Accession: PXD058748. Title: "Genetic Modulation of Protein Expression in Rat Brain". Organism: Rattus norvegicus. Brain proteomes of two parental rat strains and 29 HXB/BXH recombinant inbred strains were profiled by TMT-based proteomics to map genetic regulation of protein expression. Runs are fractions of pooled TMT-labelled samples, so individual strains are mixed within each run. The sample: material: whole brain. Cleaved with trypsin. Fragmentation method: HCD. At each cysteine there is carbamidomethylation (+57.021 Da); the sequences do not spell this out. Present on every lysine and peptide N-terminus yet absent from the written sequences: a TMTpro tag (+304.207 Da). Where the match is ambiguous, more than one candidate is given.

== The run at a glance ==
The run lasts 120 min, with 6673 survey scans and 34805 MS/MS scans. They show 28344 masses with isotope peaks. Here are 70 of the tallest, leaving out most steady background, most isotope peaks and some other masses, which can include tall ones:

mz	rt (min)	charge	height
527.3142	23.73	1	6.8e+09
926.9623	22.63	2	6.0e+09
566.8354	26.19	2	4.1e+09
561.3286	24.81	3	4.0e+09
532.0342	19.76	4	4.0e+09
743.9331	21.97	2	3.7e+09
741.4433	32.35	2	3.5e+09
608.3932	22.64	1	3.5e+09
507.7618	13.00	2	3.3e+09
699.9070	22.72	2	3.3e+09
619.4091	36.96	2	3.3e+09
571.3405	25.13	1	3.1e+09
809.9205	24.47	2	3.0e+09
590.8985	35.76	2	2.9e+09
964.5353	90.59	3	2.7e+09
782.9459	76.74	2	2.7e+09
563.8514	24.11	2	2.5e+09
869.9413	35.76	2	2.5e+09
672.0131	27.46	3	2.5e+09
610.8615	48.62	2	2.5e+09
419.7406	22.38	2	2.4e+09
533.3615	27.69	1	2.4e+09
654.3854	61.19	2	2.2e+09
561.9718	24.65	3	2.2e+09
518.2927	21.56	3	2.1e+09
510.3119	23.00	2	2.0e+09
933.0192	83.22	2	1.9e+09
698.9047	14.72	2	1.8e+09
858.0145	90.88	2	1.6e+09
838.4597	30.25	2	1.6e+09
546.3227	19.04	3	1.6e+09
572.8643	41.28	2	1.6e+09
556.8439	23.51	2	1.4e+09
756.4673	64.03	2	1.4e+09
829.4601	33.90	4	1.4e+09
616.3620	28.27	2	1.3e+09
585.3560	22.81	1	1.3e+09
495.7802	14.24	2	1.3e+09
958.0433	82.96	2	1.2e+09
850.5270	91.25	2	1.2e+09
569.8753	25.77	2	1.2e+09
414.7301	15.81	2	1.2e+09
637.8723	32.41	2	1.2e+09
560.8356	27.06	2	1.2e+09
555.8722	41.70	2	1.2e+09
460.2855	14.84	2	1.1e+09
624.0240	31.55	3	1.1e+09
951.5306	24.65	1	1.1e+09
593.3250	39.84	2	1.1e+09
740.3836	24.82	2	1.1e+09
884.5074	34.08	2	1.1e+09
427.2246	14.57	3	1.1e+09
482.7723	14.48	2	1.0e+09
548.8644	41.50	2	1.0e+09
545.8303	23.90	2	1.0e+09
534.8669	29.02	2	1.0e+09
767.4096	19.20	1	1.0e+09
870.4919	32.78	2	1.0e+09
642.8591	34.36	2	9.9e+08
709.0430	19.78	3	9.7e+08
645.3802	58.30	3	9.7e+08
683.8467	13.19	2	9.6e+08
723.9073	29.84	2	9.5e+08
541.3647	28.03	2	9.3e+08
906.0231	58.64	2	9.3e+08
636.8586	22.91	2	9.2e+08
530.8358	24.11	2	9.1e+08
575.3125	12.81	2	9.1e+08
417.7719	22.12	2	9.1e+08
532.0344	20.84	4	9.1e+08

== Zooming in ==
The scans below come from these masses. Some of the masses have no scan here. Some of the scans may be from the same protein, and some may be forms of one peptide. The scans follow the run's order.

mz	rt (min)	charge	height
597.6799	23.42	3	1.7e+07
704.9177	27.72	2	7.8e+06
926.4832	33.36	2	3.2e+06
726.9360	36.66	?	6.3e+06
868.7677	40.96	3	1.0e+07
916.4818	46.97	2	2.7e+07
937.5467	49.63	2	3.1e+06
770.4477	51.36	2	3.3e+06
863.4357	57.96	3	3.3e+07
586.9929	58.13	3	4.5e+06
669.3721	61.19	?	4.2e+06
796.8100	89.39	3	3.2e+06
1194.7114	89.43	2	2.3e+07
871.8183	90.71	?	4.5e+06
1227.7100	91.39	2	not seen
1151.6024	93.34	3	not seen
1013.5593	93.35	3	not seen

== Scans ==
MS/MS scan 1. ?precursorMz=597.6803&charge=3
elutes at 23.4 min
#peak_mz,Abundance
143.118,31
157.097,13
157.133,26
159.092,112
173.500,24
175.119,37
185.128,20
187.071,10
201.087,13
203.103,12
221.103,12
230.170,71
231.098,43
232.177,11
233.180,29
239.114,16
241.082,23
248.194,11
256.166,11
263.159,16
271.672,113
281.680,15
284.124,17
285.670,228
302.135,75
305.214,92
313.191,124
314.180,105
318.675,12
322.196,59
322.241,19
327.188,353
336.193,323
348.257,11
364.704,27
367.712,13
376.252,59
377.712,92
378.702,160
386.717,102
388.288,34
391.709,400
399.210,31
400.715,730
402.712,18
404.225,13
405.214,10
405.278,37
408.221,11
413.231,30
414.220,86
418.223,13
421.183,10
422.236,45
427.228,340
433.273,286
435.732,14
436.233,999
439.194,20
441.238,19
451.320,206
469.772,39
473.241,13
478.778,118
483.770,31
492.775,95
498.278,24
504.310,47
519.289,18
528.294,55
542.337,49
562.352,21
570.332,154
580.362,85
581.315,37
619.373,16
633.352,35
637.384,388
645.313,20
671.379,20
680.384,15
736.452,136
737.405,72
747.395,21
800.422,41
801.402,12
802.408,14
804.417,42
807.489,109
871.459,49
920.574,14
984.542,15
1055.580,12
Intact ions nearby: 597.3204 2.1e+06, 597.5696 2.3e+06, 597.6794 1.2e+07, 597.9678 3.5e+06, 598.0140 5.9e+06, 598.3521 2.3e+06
Possible identities: {"QHTEAIAVGEK": 0.99}
What each peak is: [(157.097, "int. VG"), (157.133, "int. AI-CO"), (185.128, "int. AI"), (187.071, "int. GE"), (201.087, "int. EA"), (203.103, "int. TE-CO"), (221.103, "int. HT-H2O"), (231.098, "int. TE"), (239.114, "int. HT"), (256.166, "int. AIA"), (281.680, "y2-H2O^2"), (284.124, "int. TEA-H2O"), (285.670, "b2^2"), (302.135, "int. TEA"), (305.214, "whole tag"), (327.188, "b3-H2O^2"), (336.193, "b3^2"), (391.709, "b4-H2O^2"), (400.715, "b4^2"), (405.278, "a1"), (427.228, "b5-H2O^2"), (433.273, "b1"), (436.233, "b5^2"), (439.194, "int. HTEA"), (451.320, "y1"), (483.770, "b6-H2O^2"), (492.775, "b6^2"), (519.289, "b7-H2O^2"), (528.294, "b7^2"), (542.337, "a2"), (562.352, "y2-H2O"), (570.332, "b2"), (580.362, "y2"), (619.373, "y3-H2O"), (637.384, "y3"), (671.379, "b3"), (736.452, "y4"), (800.422, "b4"), (807.489, "y5"), (871.459, "b5"), (920.574, "y6"), (984.542, "b6"), (1055.580, "b7")]

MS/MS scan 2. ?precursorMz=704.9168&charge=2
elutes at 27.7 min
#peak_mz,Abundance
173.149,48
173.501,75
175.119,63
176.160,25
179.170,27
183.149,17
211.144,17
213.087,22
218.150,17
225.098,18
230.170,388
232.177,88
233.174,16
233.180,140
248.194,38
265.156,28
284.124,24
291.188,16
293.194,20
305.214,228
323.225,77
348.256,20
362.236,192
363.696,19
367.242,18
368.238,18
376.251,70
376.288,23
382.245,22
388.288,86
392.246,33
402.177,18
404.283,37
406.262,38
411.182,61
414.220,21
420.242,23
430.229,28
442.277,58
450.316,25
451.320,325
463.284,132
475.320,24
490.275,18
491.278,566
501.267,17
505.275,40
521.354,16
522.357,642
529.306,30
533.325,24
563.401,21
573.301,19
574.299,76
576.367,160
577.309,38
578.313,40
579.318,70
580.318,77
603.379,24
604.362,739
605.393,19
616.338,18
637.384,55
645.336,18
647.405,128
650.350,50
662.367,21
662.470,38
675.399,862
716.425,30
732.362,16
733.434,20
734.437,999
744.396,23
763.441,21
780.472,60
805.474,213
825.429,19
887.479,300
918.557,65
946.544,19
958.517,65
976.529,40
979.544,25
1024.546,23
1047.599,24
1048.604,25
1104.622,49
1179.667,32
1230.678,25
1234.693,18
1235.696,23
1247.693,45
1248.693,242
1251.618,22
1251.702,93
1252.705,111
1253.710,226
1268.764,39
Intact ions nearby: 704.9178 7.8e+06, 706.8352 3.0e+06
Possible identities: {"GELAPDAK": 0.99}
What each peak is: [(213.087, "int. PD"), (284.124, "int. APD"), (305.214, "whole tag"), (362.236, "b1"), (451.320, "y1"), (463.284, "a2"), (491.278, "b2"), (522.357, "y2"), (576.367, "a3"), (604.362, "b3"), (637.384, "y3"), (647.405, "a4"), (675.399, "b4"), (716.425, "y4-H2O"), (734.437, "y4"), (805.474, "y5"), (887.479, "b6"), (918.557, "y6"), (958.517, "b7"), (1047.599, "y7"), (1048.604, "y7 isotope")]

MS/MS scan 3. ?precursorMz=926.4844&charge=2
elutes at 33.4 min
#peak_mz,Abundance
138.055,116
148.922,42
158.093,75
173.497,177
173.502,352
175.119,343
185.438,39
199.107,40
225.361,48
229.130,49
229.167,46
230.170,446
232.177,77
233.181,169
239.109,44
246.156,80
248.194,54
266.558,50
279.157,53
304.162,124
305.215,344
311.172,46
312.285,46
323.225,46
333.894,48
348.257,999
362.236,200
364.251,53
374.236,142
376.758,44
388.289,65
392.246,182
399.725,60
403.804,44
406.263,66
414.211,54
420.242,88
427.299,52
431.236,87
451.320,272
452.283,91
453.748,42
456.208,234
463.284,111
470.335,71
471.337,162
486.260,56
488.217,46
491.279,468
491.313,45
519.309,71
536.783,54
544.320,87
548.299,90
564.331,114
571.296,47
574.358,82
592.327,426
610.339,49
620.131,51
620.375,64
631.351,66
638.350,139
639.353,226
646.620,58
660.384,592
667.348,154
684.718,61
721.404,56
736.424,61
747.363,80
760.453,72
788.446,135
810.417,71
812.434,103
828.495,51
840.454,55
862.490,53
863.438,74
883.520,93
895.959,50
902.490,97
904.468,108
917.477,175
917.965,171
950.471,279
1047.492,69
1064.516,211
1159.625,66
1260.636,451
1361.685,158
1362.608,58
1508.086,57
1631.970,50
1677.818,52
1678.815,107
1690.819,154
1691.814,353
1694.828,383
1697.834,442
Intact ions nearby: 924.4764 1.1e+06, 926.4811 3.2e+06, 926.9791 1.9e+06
Possible identities: {"GETPVNSTMSIGQAR": 0.99}
What each peak is: [(158.093, "y1-NH3"), (175.119, "y1"), (229.130, "y2-NH3"), (246.156, "y2"), (305.215, "whole tag"), (311.172, "int. PVN"), (362.236, "b1"), (414.211, "y4-NH3"), (431.236, "y4"), (463.284, "a2"), (491.279, "b2"), (544.320, "y5"), (564.331, "a3"), (592.327, "b3"), (631.351, "y6"), (760.453, "a5"), (788.446, "b5"), (863.438, "y8"), (902.490, "b6"), (917.477, "prec-H2O^2"), (917.965, "prec-NH3^2"), (950.471, "y9"), (1047.492, "y10-NH3"), (1064.516, "y10"), (1260.636, "y12"), (1361.685, "y13")]

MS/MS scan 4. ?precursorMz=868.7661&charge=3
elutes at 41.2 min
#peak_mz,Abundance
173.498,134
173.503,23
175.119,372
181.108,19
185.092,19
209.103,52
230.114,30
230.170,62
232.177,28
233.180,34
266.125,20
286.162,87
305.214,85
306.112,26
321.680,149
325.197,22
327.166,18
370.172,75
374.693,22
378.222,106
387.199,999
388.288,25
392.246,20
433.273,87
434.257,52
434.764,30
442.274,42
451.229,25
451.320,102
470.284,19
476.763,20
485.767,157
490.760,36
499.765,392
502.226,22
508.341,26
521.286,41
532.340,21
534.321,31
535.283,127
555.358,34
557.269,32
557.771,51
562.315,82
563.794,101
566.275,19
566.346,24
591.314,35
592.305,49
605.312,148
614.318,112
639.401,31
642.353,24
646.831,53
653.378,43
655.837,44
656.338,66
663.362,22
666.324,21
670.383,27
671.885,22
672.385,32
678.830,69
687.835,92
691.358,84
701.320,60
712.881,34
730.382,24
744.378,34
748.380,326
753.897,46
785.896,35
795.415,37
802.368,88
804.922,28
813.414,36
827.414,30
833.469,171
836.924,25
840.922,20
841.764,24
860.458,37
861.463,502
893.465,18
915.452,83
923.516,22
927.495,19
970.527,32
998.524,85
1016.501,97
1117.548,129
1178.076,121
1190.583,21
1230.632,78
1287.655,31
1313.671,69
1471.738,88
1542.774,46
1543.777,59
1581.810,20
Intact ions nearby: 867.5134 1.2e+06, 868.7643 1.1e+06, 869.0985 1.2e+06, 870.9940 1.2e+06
Possible identities: {"QEEGLHAGTM[+15.9949]LTTLTAQDPDR": 0.99}
What each peak is: [(175.119, "y1"), (181.108, "int. HA-CO"), (209.103, "int. HA"), (230.114, "int. AGT"), (266.125, "int. HAG"), (305.214, "whole tag"), (306.112, "int. GTM[+15.9949]"), (370.172, "y3-NH3"), (387.199, "y3"), (433.273, "b1"), (490.760, "b6-H2O^2"), (499.765, "b6^2"), (502.226, "y4"), (534.321, "a2"), (535.283, "b7^2"), (562.315, "b2"), (563.794, "b8^2"), (605.312, "b9-H2O^2"), (614.318, "b9^2"), (663.362, "a3"), (678.830, "b10-H2O^2"), (687.835, "b10^2"), (691.358, "b3"), (701.320, "y6"), (744.378, "b11^2"), (748.380, "b4"), (785.896, "b12-H2O^2"), (802.368, "y7"), (833.469, "a5"), (861.463, "b5"), (915.452, "y8"), (970.527, "a6"), (998.524, "b6"), (1016.501, "y9"), (1117.548, "y10"), (1230.632, "y11"), (1313.671, "y12-CH4SO"), (1471.738, "y14-CH4SO"), (1542.774, "y15-CH4SO"), (1543.777, "y15-CH4SO isotope")]

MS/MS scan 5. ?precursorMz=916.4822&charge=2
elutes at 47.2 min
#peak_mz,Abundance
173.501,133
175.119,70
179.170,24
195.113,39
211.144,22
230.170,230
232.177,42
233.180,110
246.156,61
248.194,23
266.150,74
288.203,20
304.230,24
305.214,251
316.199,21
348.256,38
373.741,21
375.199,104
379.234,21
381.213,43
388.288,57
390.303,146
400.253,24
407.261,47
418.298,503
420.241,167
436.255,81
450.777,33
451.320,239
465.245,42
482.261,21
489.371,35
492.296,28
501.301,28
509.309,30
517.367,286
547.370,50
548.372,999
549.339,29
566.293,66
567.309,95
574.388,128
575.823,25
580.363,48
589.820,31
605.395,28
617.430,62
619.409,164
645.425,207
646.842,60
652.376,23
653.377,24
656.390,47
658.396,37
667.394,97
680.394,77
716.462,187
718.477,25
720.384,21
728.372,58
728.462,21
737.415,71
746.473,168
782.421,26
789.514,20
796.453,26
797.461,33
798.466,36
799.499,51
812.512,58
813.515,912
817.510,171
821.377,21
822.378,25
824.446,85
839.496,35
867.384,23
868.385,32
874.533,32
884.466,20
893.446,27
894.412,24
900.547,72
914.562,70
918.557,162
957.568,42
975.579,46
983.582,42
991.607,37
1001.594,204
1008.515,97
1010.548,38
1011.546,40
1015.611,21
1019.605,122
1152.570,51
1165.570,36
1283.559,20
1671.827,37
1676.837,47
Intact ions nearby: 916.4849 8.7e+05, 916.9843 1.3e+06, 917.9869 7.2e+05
Possible identities: {"DFLGSPEDSEK": 0.90}
What each peak is: [(305.214, "whole tag"), (420.241, "b1"), (451.320, "y1"), (567.309, "b2"), (580.363, "y2"), (667.394, "y3"), (680.394, "b3"), (737.415, "b4"), (782.421, "y4"), (796.453, "a5"), (824.446, "b5"), (893.446, "y5-H2O"), (1008.515, "y6"), (1152.570, "y8"), (1165.570, "b8")]
Probably co-isolated: LVGATATTPPAPK (2+), giving b2 517.367, y2 548.372, b3 574.388, y3 619.409, b4 645.425, y4 716.462, b5 746.473, y5 813.515, b6 817.510, y6 914.562, b7 918.557, y7 1015.611, b8 1019.605

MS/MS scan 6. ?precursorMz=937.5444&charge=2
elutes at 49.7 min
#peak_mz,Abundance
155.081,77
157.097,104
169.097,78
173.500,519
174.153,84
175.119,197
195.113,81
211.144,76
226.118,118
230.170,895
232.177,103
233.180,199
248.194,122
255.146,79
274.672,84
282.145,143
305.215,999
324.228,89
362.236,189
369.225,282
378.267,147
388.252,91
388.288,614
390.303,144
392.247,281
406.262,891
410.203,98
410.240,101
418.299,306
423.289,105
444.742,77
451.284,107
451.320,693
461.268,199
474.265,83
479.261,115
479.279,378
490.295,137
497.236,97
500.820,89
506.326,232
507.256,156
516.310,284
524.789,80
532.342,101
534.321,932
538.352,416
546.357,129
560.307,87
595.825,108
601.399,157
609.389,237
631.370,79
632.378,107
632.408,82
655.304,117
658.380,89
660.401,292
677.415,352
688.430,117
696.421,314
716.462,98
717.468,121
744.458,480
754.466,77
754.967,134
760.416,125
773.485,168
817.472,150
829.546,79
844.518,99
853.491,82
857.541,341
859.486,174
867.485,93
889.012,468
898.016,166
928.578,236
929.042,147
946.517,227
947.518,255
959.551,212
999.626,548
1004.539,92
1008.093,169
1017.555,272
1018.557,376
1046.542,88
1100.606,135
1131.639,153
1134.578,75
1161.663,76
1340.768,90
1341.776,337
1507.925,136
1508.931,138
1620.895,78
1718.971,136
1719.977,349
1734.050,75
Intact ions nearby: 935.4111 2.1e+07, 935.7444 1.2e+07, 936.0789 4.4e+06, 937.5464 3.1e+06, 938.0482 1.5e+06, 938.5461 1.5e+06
Possible identities: {"TQPLIASYSASK": 0.99}
What each peak is: [(305.215, "whole tag"), (324.228, "int. PLI"), (378.267, "a1"), (406.262, "b1"), (451.320, "y1"), (506.326, "a2"), (516.310, "b2-H2O"), (534.321, "b2"), (538.352, "y2"), (609.389, "y3"), (631.370, "b3"), (696.421, "y4"), (716.462, "a4"), (744.458, "b4"), (829.546, "a5"), (857.541, "b5"), (859.486, "y5"), (928.578, "b6"), (929.042, "prec-NH3^2"), (946.517, "y6"), (947.518, "y6 isotope"), (1017.555, "y7"), (1340.768, "y10")]

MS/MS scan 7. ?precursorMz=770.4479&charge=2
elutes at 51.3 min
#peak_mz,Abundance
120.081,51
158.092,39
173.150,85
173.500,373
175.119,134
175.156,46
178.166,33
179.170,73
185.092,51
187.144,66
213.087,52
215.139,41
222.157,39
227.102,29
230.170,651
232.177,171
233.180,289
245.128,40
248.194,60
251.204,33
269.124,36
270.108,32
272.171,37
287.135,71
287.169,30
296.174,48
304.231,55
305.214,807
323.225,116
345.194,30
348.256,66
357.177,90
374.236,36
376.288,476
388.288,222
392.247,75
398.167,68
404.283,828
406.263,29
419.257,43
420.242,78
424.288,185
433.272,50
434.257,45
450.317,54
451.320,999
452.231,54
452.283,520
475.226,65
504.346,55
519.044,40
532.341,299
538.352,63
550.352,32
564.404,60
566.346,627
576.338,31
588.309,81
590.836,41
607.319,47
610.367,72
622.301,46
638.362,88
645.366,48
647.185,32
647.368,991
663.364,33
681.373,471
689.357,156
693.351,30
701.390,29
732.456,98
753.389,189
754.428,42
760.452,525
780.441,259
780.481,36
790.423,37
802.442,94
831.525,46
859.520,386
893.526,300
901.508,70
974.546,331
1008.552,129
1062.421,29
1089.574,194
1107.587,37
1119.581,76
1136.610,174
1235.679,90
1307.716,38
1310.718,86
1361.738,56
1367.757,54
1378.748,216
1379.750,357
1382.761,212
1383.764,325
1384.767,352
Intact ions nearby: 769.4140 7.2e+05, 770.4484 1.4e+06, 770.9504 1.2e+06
Possible identities: {"VQDLVDDK": 0.99}
What each peak is: [(305.214, "whole tag"), (357.177, "int. QDL"), (376.288, "a1"), (404.283, "b1"), (451.320, "y1"), (504.346, "a2"), (532.341, "b2"), (566.346, "y2"), (647.368, "b3"), (663.364, "y3-H2O"), (681.373, "y3"), (732.456, "a4"), (760.452, "b4"), (780.441, "y4"), (831.525, "a5"), (859.520, "b5"), (893.526, "y5"), (974.546, "b6"), (1008.552, "y6"), (1089.574, "b7"), (1119.581, "y7-NH3"), (1136.610, "y7")]

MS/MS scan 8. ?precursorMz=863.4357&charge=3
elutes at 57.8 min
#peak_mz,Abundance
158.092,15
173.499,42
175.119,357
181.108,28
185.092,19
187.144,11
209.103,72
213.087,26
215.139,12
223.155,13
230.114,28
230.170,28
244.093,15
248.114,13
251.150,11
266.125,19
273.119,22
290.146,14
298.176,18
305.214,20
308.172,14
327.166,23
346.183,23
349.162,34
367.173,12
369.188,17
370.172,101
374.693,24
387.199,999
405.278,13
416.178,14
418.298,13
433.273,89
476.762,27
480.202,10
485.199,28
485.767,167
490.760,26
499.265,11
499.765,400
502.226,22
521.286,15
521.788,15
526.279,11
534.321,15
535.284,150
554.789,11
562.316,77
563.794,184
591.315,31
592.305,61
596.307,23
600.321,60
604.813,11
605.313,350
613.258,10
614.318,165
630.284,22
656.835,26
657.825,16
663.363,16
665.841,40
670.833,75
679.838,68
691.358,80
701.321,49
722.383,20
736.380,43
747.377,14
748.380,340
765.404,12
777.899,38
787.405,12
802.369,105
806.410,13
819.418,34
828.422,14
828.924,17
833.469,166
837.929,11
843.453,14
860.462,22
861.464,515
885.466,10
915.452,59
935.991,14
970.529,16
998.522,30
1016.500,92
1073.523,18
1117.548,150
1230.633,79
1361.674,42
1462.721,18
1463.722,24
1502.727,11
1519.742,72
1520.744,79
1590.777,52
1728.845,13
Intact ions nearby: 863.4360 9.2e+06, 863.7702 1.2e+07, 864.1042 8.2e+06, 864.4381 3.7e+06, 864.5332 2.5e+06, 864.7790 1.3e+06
Compared with scan 4, this peptide measures about 15.99 Da lighter. The peaks in common include scan 4's y3, y4, y6, y7, y8, y9, y10 and y11. Shifted by that mass, divided by the ion's charge: scan 4's b10^2 to 679.838, b11^2 to 736.380.
Possible identities: {"QEEGLHAGTMLTTLTAQDPDR": 0.99}
What each peak is: [(158.092, "y1-NH3"), (175.119, "y1"), (181.108, "int. HA-CO"), (185.092, "int. DP-CO"), (187.144, "int. LT-CO"), (209.103, "int. HA"), (213.087, "int. DP"), (215.139, "int. LT"), (223.155, "int. LH-CO"), (230.114, "int. AGT"), (244.093, "int. QD"), (251.150, "int. LH"), (266.125, "int. HAG"), (273.119, "y2-NH3"), (290.146, "y2"), (305.214, "whole tag"), (308.172, "int. GLH"), (346.183, "int. TML"), (367.173, "int. HAGT"), (369.188, "y3-H2O"), (370.172, "y3-NH3"), (387.199, "y3"), (405.278, "a1"), (416.178, "int. TAQD"), (433.273, "b1"), (485.199, "y4-NH3"), (490.760, "b6-H2O^2"), (499.765, "b6^2"), (502.226, "y4"), (526.279, "b7-H2O^2"), (534.321, "a2"), (535.284, "b7^2"), (554.789, "b8-H2O^2"), (562.316, "b2"), (563.794, "b8^2"), (605.313, "b9-H2O^2"), (613.258, "y5-NH3"), (614.318, "b9^2"), (630.284, "y5"), (663.363, "a3"), (670.833, "b10-H2O^2"), (679.838, "b10^2"), (691.358, "b3"), (701.321, "y6"), (736.380, "b11^2"), (748.380, "b4"), (777.899, "b12-H2O^2"), (802.369, "y7"), (828.422, "b13-H2O^2"), (828.924, "b13-H2O^2 isotope"), (833.469, "a5"), (843.453, "b5-H2O"), (861.464, "b5"), (915.452, "y8"), (970.529, "a6"), (998.522, "b6"), (1016.500, "y9"), (1117.548, "y10"), (1230.633, "y11"), (1361.674, "y12"), (1462.721, "y13"), (1463.722, "y13 isotope"), (1502.727, "y14-NH3"), (1519.742, "y14"), (1520.744, "y14 isotope"), (1590.777, "y15")]

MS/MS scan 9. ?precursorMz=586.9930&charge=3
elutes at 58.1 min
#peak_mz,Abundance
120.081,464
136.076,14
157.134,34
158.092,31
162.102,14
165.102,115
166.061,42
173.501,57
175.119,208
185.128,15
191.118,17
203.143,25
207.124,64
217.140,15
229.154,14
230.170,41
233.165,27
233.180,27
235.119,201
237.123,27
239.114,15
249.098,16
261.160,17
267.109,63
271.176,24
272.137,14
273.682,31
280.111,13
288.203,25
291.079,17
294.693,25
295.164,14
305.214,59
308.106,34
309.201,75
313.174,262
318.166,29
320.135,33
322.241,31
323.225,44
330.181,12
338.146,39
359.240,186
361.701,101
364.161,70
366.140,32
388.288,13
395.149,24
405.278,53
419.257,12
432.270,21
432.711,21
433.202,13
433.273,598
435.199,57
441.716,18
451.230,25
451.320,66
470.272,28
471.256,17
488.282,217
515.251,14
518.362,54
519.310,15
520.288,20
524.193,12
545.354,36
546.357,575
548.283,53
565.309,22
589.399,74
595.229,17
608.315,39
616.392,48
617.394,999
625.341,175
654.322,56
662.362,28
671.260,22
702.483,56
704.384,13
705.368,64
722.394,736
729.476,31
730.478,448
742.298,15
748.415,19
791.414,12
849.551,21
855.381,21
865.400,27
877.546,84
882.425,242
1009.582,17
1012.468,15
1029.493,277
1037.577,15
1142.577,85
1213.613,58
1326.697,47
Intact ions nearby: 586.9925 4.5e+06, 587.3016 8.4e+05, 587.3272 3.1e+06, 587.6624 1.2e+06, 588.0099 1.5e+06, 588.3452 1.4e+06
Possible identities: {"QLAIFCPHEALR": 0.99}
What each peak is: [(120.081, "immonium F"), (157.134, "int. LA-CO"), (158.092, "y1-NH3"), (175.119, "y1"), (185.128, "int. LA"), (207.124, "int. PH-CO"), (233.165, "int. IF-CO"), (235.119, "int. PH"), (239.114, "int. HE-CO"), (249.098, "int. HE-H2O"), (261.160, "int. IF"), (267.109, "int. HE"), (271.176, "y2-NH3"), (280.111, "int. FC-CO"), (288.203, "y2"), (305.214, "whole tag"), (308.106, "int. FC"), (313.174, "y5^2"), (320.135, "int. HEA-H2O"), (338.146, "int. HEA"), (359.240, "y3"), (361.701, "y6^2"), (364.161, "int. PHE"), (395.149, "int. CPH"), (405.278, "a1"), (432.711, "y7-H2O^2"), (433.202, "y7-NH3^2"), (433.273, "b1"), (435.199, "int. PHEA"), (441.716, "y7^2"), (451.230, "int. HEAL"), (470.272, "y4-H2O"), (471.256, "y4-NH3"), (488.282, "y4"), (515.251, "y8^2"), (518.362, "a2"), (524.193, "int. CPHE"), (546.357, "b2"), (548.283, "int. PHEAL"), (589.399, "a3"), (608.315, "y5-NH3"), (617.394, "b3"), (625.341, "y5"), (702.483, "a4"), (704.384, "y6-H2O"), (705.368, "y6-NH3"), (722.394, "y6"), (730.478, "b4"), (849.551, "a5"), (865.400, "y7-NH3"), (877.546, "b5"), (882.425, "y7"), (1009.582, "a6"), (1012.468, "y8-NH3"), (1029.493, "y8"), (1037.577, "b6"), (1142.577, "y9"), (1213.613, "y10"), (1326.697, "y11")]

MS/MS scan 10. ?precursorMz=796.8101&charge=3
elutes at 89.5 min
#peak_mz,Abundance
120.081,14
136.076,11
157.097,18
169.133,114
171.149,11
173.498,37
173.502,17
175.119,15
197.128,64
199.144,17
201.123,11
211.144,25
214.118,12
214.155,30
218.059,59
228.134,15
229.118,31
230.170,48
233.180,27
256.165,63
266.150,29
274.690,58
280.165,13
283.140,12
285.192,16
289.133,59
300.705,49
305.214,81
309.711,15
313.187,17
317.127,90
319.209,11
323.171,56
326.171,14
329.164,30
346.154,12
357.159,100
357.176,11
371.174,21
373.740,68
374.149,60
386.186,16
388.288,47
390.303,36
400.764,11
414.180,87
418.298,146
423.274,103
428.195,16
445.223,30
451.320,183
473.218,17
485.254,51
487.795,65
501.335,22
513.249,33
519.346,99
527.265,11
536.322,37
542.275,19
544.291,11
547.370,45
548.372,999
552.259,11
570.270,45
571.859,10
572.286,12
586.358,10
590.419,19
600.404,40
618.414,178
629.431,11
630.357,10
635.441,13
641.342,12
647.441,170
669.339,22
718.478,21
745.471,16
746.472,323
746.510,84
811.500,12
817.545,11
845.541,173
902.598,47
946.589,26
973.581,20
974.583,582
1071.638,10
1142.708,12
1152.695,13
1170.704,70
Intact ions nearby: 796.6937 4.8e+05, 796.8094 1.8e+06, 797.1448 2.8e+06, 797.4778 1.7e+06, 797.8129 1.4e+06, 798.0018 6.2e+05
Possible identities: {"ITVQVEPVCGVGVVVPK": 0.99}
What each peak is: [(157.097, "int. GV"), (169.133, "int. PV-CO"), (171.149, "int. VV-CO"), (197.128, "int. PV"), (199.144, "int. VV"), (201.123, "int. TV"), (214.118, "int. GVG"), (218.059, "int. CG"), (228.134, "int. VQ"), (229.118, "int. VE"), (256.165, "int. VGV"), (274.690, "y2^2"), (305.214, "whole tag"), (313.187, "int. GVGV"), (317.127, "int. VCG"), (326.171, "int. VEP"), (357.159, "int. PVC"), (357.176, "int. QVE"), (374.149, "int. CGVG"), (390.303, "a1"), (414.180, "int. PVCG"), (418.298, "b1"), (451.320, "y1"), (501.335, "y7^2"), (513.249, "int. PVCGV"), (519.346, "b2"), (548.372, "y2"), (570.270, "int. PVCGVG"), (590.419, "a3"), (600.404, "b3-H2O"), (618.414, "b3"), (629.431, "y3-H2O"), (647.441, "y3"), (718.478, "a4"), (746.472, "b4"), (746.510, "y4"), (817.545, "a5"), (845.541, "b5"), (902.598, "y6"), (946.589, "a6"), (974.583, "b6"), (1071.638, "b7"), (1142.708, "a8"), (1152.695, "b8-H2O"), (1170.704, "b8")]

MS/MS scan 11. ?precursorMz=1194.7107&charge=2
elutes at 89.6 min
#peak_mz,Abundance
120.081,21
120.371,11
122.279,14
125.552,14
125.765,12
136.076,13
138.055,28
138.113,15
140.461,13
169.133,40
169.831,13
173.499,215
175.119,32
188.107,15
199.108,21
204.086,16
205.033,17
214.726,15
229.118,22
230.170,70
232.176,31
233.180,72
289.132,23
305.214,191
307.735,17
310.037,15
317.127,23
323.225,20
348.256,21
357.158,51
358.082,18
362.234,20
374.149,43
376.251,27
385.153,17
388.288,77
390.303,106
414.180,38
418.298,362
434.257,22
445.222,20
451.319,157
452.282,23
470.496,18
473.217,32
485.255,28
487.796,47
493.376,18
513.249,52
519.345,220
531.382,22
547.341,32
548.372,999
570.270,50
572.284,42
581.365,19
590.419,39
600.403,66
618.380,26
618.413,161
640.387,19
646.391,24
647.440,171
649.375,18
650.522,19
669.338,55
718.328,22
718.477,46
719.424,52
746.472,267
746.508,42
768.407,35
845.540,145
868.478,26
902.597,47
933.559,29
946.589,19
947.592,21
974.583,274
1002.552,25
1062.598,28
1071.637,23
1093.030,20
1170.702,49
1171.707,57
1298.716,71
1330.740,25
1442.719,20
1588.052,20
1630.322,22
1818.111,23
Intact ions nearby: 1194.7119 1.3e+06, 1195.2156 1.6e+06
Same neutral mass as scan 10, at another charge and at about the same time. Recurring here: scan 10's b6, b7, b8, y1, y2, y3, y4 and y6.
Possible identities: {"ITVQVEPVCGVGVVVPK": 0.99}
What each peak is: [(229.118, "int. VE"), (305.214, "whole tag"), (317.127, "int. VCG"), (357.158, "int. PVC"), (374.149, "int. CGVG"), (390.303, "a1"), (414.180, "int. PVCG"), (418.298, "b1"), (451.319, "y1"), (513.249, "int. PVCGV"), (519.345, "b2"), (548.372, "y2"), (570.270, "int. PVCGVG"), (590.419, "a3"), (600.403, "b3-H2O"), (618.413, "b3"), (647.440, "y3"), (718.477, "a4"), (746.472, "b4"), (746.508, "y4"), (845.540, "b5"), (902.597, "y6"), (946.589, "a6"), (947.592, "a6 isotope"), (974.583, "b6"), (1071.637, "b7"), (1170.702, "b8"), (1171.707, "b8 isotope"), (1330.740, "b9")]

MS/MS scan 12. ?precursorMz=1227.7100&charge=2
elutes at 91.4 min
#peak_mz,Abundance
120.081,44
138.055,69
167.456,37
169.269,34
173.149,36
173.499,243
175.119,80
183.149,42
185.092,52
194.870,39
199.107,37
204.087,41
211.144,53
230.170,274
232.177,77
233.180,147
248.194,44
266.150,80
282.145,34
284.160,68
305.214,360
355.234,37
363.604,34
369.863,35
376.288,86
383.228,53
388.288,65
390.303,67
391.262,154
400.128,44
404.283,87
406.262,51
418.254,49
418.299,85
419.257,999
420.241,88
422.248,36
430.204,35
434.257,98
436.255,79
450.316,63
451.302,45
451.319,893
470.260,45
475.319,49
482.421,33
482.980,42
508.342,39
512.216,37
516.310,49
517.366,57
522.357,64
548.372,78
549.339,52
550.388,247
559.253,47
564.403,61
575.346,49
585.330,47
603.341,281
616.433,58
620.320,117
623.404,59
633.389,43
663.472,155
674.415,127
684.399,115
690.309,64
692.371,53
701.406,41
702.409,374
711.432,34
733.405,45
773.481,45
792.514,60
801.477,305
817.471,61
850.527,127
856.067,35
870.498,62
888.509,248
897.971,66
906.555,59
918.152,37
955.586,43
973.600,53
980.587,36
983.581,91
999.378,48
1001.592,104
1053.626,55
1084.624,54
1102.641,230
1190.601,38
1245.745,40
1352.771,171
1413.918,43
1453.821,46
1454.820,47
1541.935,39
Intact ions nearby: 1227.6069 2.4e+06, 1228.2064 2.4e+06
Possible identities: {"NPSVVSLTPTTFNELVK": 0.99}
What each peak is: [(120.081, "immonium F"), (185.092, "int. PS"), (199.107, "int. TP"), (266.150, "int. PSV-H2O"), (284.160, "int. PSV"), (305.214, "whole tag"), (383.228, "int. PSVV"), (391.262, "a1"), (419.257, "b1"), (451.319, "y1"), (470.260, "int. PSVVS"), (516.310, "b2"), (550.388, "y2"), (575.346, "a3"), (585.330, "b3-H2O"), (603.341, "b3"), (663.472, "y3"), (674.415, "a4"), (684.399, "b4-H2O"), (690.309, "int. PTTFNE"), (702.409, "b4"), (773.481, "a5"), (792.514, "y4"), (801.477, "b5"), (870.498, "b6-H2O"), (888.509, "b6"), (906.555, "y5"), (973.600, "a7"), (983.581, "b7-H2O"), (1001.592, "b7"), (1053.626, "y6"), (1084.624, "b8-H2O"), (1102.641, "b8"), (1352.771, "y9"), (1453.821, "y10"), (1454.820, "y10 isotope")]

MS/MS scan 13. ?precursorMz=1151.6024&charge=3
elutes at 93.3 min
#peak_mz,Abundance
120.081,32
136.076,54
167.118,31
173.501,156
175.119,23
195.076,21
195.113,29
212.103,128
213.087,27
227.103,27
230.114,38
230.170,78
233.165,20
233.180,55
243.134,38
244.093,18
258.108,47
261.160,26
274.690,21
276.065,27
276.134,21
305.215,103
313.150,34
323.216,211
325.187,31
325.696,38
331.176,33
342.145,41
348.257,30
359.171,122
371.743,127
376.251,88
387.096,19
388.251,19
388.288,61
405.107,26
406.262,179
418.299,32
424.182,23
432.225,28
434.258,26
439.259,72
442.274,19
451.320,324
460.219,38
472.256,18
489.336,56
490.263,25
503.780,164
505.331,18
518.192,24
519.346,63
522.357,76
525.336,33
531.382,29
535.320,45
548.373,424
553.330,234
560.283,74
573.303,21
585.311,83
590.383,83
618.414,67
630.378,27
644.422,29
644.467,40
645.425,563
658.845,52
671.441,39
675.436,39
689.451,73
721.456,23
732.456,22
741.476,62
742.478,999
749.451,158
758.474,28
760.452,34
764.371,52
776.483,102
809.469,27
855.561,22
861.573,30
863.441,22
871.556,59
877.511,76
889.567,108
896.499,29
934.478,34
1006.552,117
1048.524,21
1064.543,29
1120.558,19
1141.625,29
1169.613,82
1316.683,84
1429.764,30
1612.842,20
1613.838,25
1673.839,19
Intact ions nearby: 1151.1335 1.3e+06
Possible identities: {"TFPVQEYFLEDCIQM[+15.9949]TQFIPPPK": 0.90}
What each peak is: [(120.081, "immonium F"), (136.076, "immonium Y"), (167.118, "int. PP-CO"), (195.113, "int. PP"), (212.103, "int. TQ-H2O"), (230.114, "int. TQ"), (233.165, "int. FL-CO"), (243.134, "int. LE"), (258.108, "int. QE"), (261.160, "int. FL"), (274.690, "y2^2"), (276.065, "int. DC"), (276.134, "int. QF"), (305.215, "whole tag"), (323.216, "y3^2"), (325.187, "int. PVQ"), (371.743, "y4^2"), (387.096, "int. EDC-H2O"), (405.107, "int. EDC"), (406.262, "b1"), (451.320, "y1"), (472.256, "int. FPVQ"), (490.263, "int. TQFI"), (518.192, "int. LEDC"), (525.336, "a2"), (535.320, "b2-H2O"), (548.373, "y2"), (553.330, "b2"), (645.425, "y3"), (721.456, "a4"), (742.478, "y4"), (749.451, "b4"), (855.561, "y5"), (877.511, "b5"), (1006.552, "b6"), (1141.625, "a7"), (1169.613, "b7"), (1316.683, "b8"), (1429.764, "b9"), (1673.839, "b11")]

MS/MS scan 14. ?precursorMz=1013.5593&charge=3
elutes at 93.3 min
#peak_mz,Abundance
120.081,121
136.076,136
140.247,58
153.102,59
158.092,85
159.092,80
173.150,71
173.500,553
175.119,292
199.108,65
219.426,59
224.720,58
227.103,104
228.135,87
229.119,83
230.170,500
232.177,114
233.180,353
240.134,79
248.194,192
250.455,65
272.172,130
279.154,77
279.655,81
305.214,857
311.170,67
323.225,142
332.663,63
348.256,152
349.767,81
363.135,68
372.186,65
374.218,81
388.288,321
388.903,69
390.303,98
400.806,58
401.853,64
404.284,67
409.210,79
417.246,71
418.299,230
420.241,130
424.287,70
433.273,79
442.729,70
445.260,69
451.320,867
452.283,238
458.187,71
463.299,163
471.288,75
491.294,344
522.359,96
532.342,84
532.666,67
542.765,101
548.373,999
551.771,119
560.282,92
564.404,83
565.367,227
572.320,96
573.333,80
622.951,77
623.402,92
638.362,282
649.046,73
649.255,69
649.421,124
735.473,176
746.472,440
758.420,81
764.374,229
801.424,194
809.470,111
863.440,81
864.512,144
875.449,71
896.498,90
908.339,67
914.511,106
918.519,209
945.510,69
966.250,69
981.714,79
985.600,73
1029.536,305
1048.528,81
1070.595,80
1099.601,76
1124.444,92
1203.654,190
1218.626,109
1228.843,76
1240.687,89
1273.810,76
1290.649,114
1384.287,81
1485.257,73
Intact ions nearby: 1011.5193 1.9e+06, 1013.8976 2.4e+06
Possible identities: {"WFYIDFGGLKPSGSEPTPK": 0.90}
What each peak is: [(120.081, "immonium F"), (136.076, "immonium Y"), (159.092, "immonium W"), (228.135, "int. GGL"), (305.214, "whole tag"), (451.320, "y1"), (458.187, "int. PSGSE"), (463.299, "a1"), (491.294, "b1"), (548.373, "y2"), (638.362, "b2"), (649.421, "y3"), (746.472, "y4"), (801.424, "b3"), (809.470, "y10-H2O^2"), (896.498, "b4-H2O"), (914.511, "b4"), (918.519, "b10^2"), (1029.536, "b5"), (1203.654, "y9"), (1290.649, "b8")]

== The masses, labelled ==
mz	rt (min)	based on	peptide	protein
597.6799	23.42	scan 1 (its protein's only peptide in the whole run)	QHTEAIAVGEK	Cnot10 (rests on one peptide)
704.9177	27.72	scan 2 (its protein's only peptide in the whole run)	GELAPDAK	Lgals1 (rests on one peptide)
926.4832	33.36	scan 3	GETPVNSTMSIGQAR	Gng3
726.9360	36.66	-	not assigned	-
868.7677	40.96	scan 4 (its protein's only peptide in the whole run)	QEEGLHAGTM[+15.9949]LTTLTAQDPDR	Cdh2 (rests on one peptide)
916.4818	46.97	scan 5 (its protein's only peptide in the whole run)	DFLGSPEDSEK	Llgl1 (rests on one peptide)
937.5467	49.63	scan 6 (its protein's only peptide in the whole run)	TQPLIASYSASK	Hsd11b1 (rests on one peptide)
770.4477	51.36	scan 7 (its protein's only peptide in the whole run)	VQDLVDDK	Nprl2 (rests on one peptide)
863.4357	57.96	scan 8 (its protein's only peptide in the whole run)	QEEGLHAGTMLTTLTAQDPDR	Cdh2 (rests on one peptide)
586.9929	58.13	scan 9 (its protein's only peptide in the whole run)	QLAIFCPHEALR	Prune1 (rests on one peptide)
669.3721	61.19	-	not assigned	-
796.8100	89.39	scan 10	ITVQVEPVCGVGVVVPK	Pip5k1c
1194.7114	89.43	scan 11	ITVQVEPVCGVGVVVPK	Pip5k1c
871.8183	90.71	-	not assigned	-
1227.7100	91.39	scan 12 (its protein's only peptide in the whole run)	NPSVVSLTPTTFNELVK	Dnajc10 (rests on one peptide)
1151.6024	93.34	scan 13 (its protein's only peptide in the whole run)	TFPVQEYFLEDCIQM[+15.9949]TQFIPPPK	Dhx9 (rests on one peptide)
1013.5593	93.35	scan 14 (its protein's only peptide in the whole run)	WFYIDFGGLKPSGSEPTPK	Slc25a12 (rests on one peptide)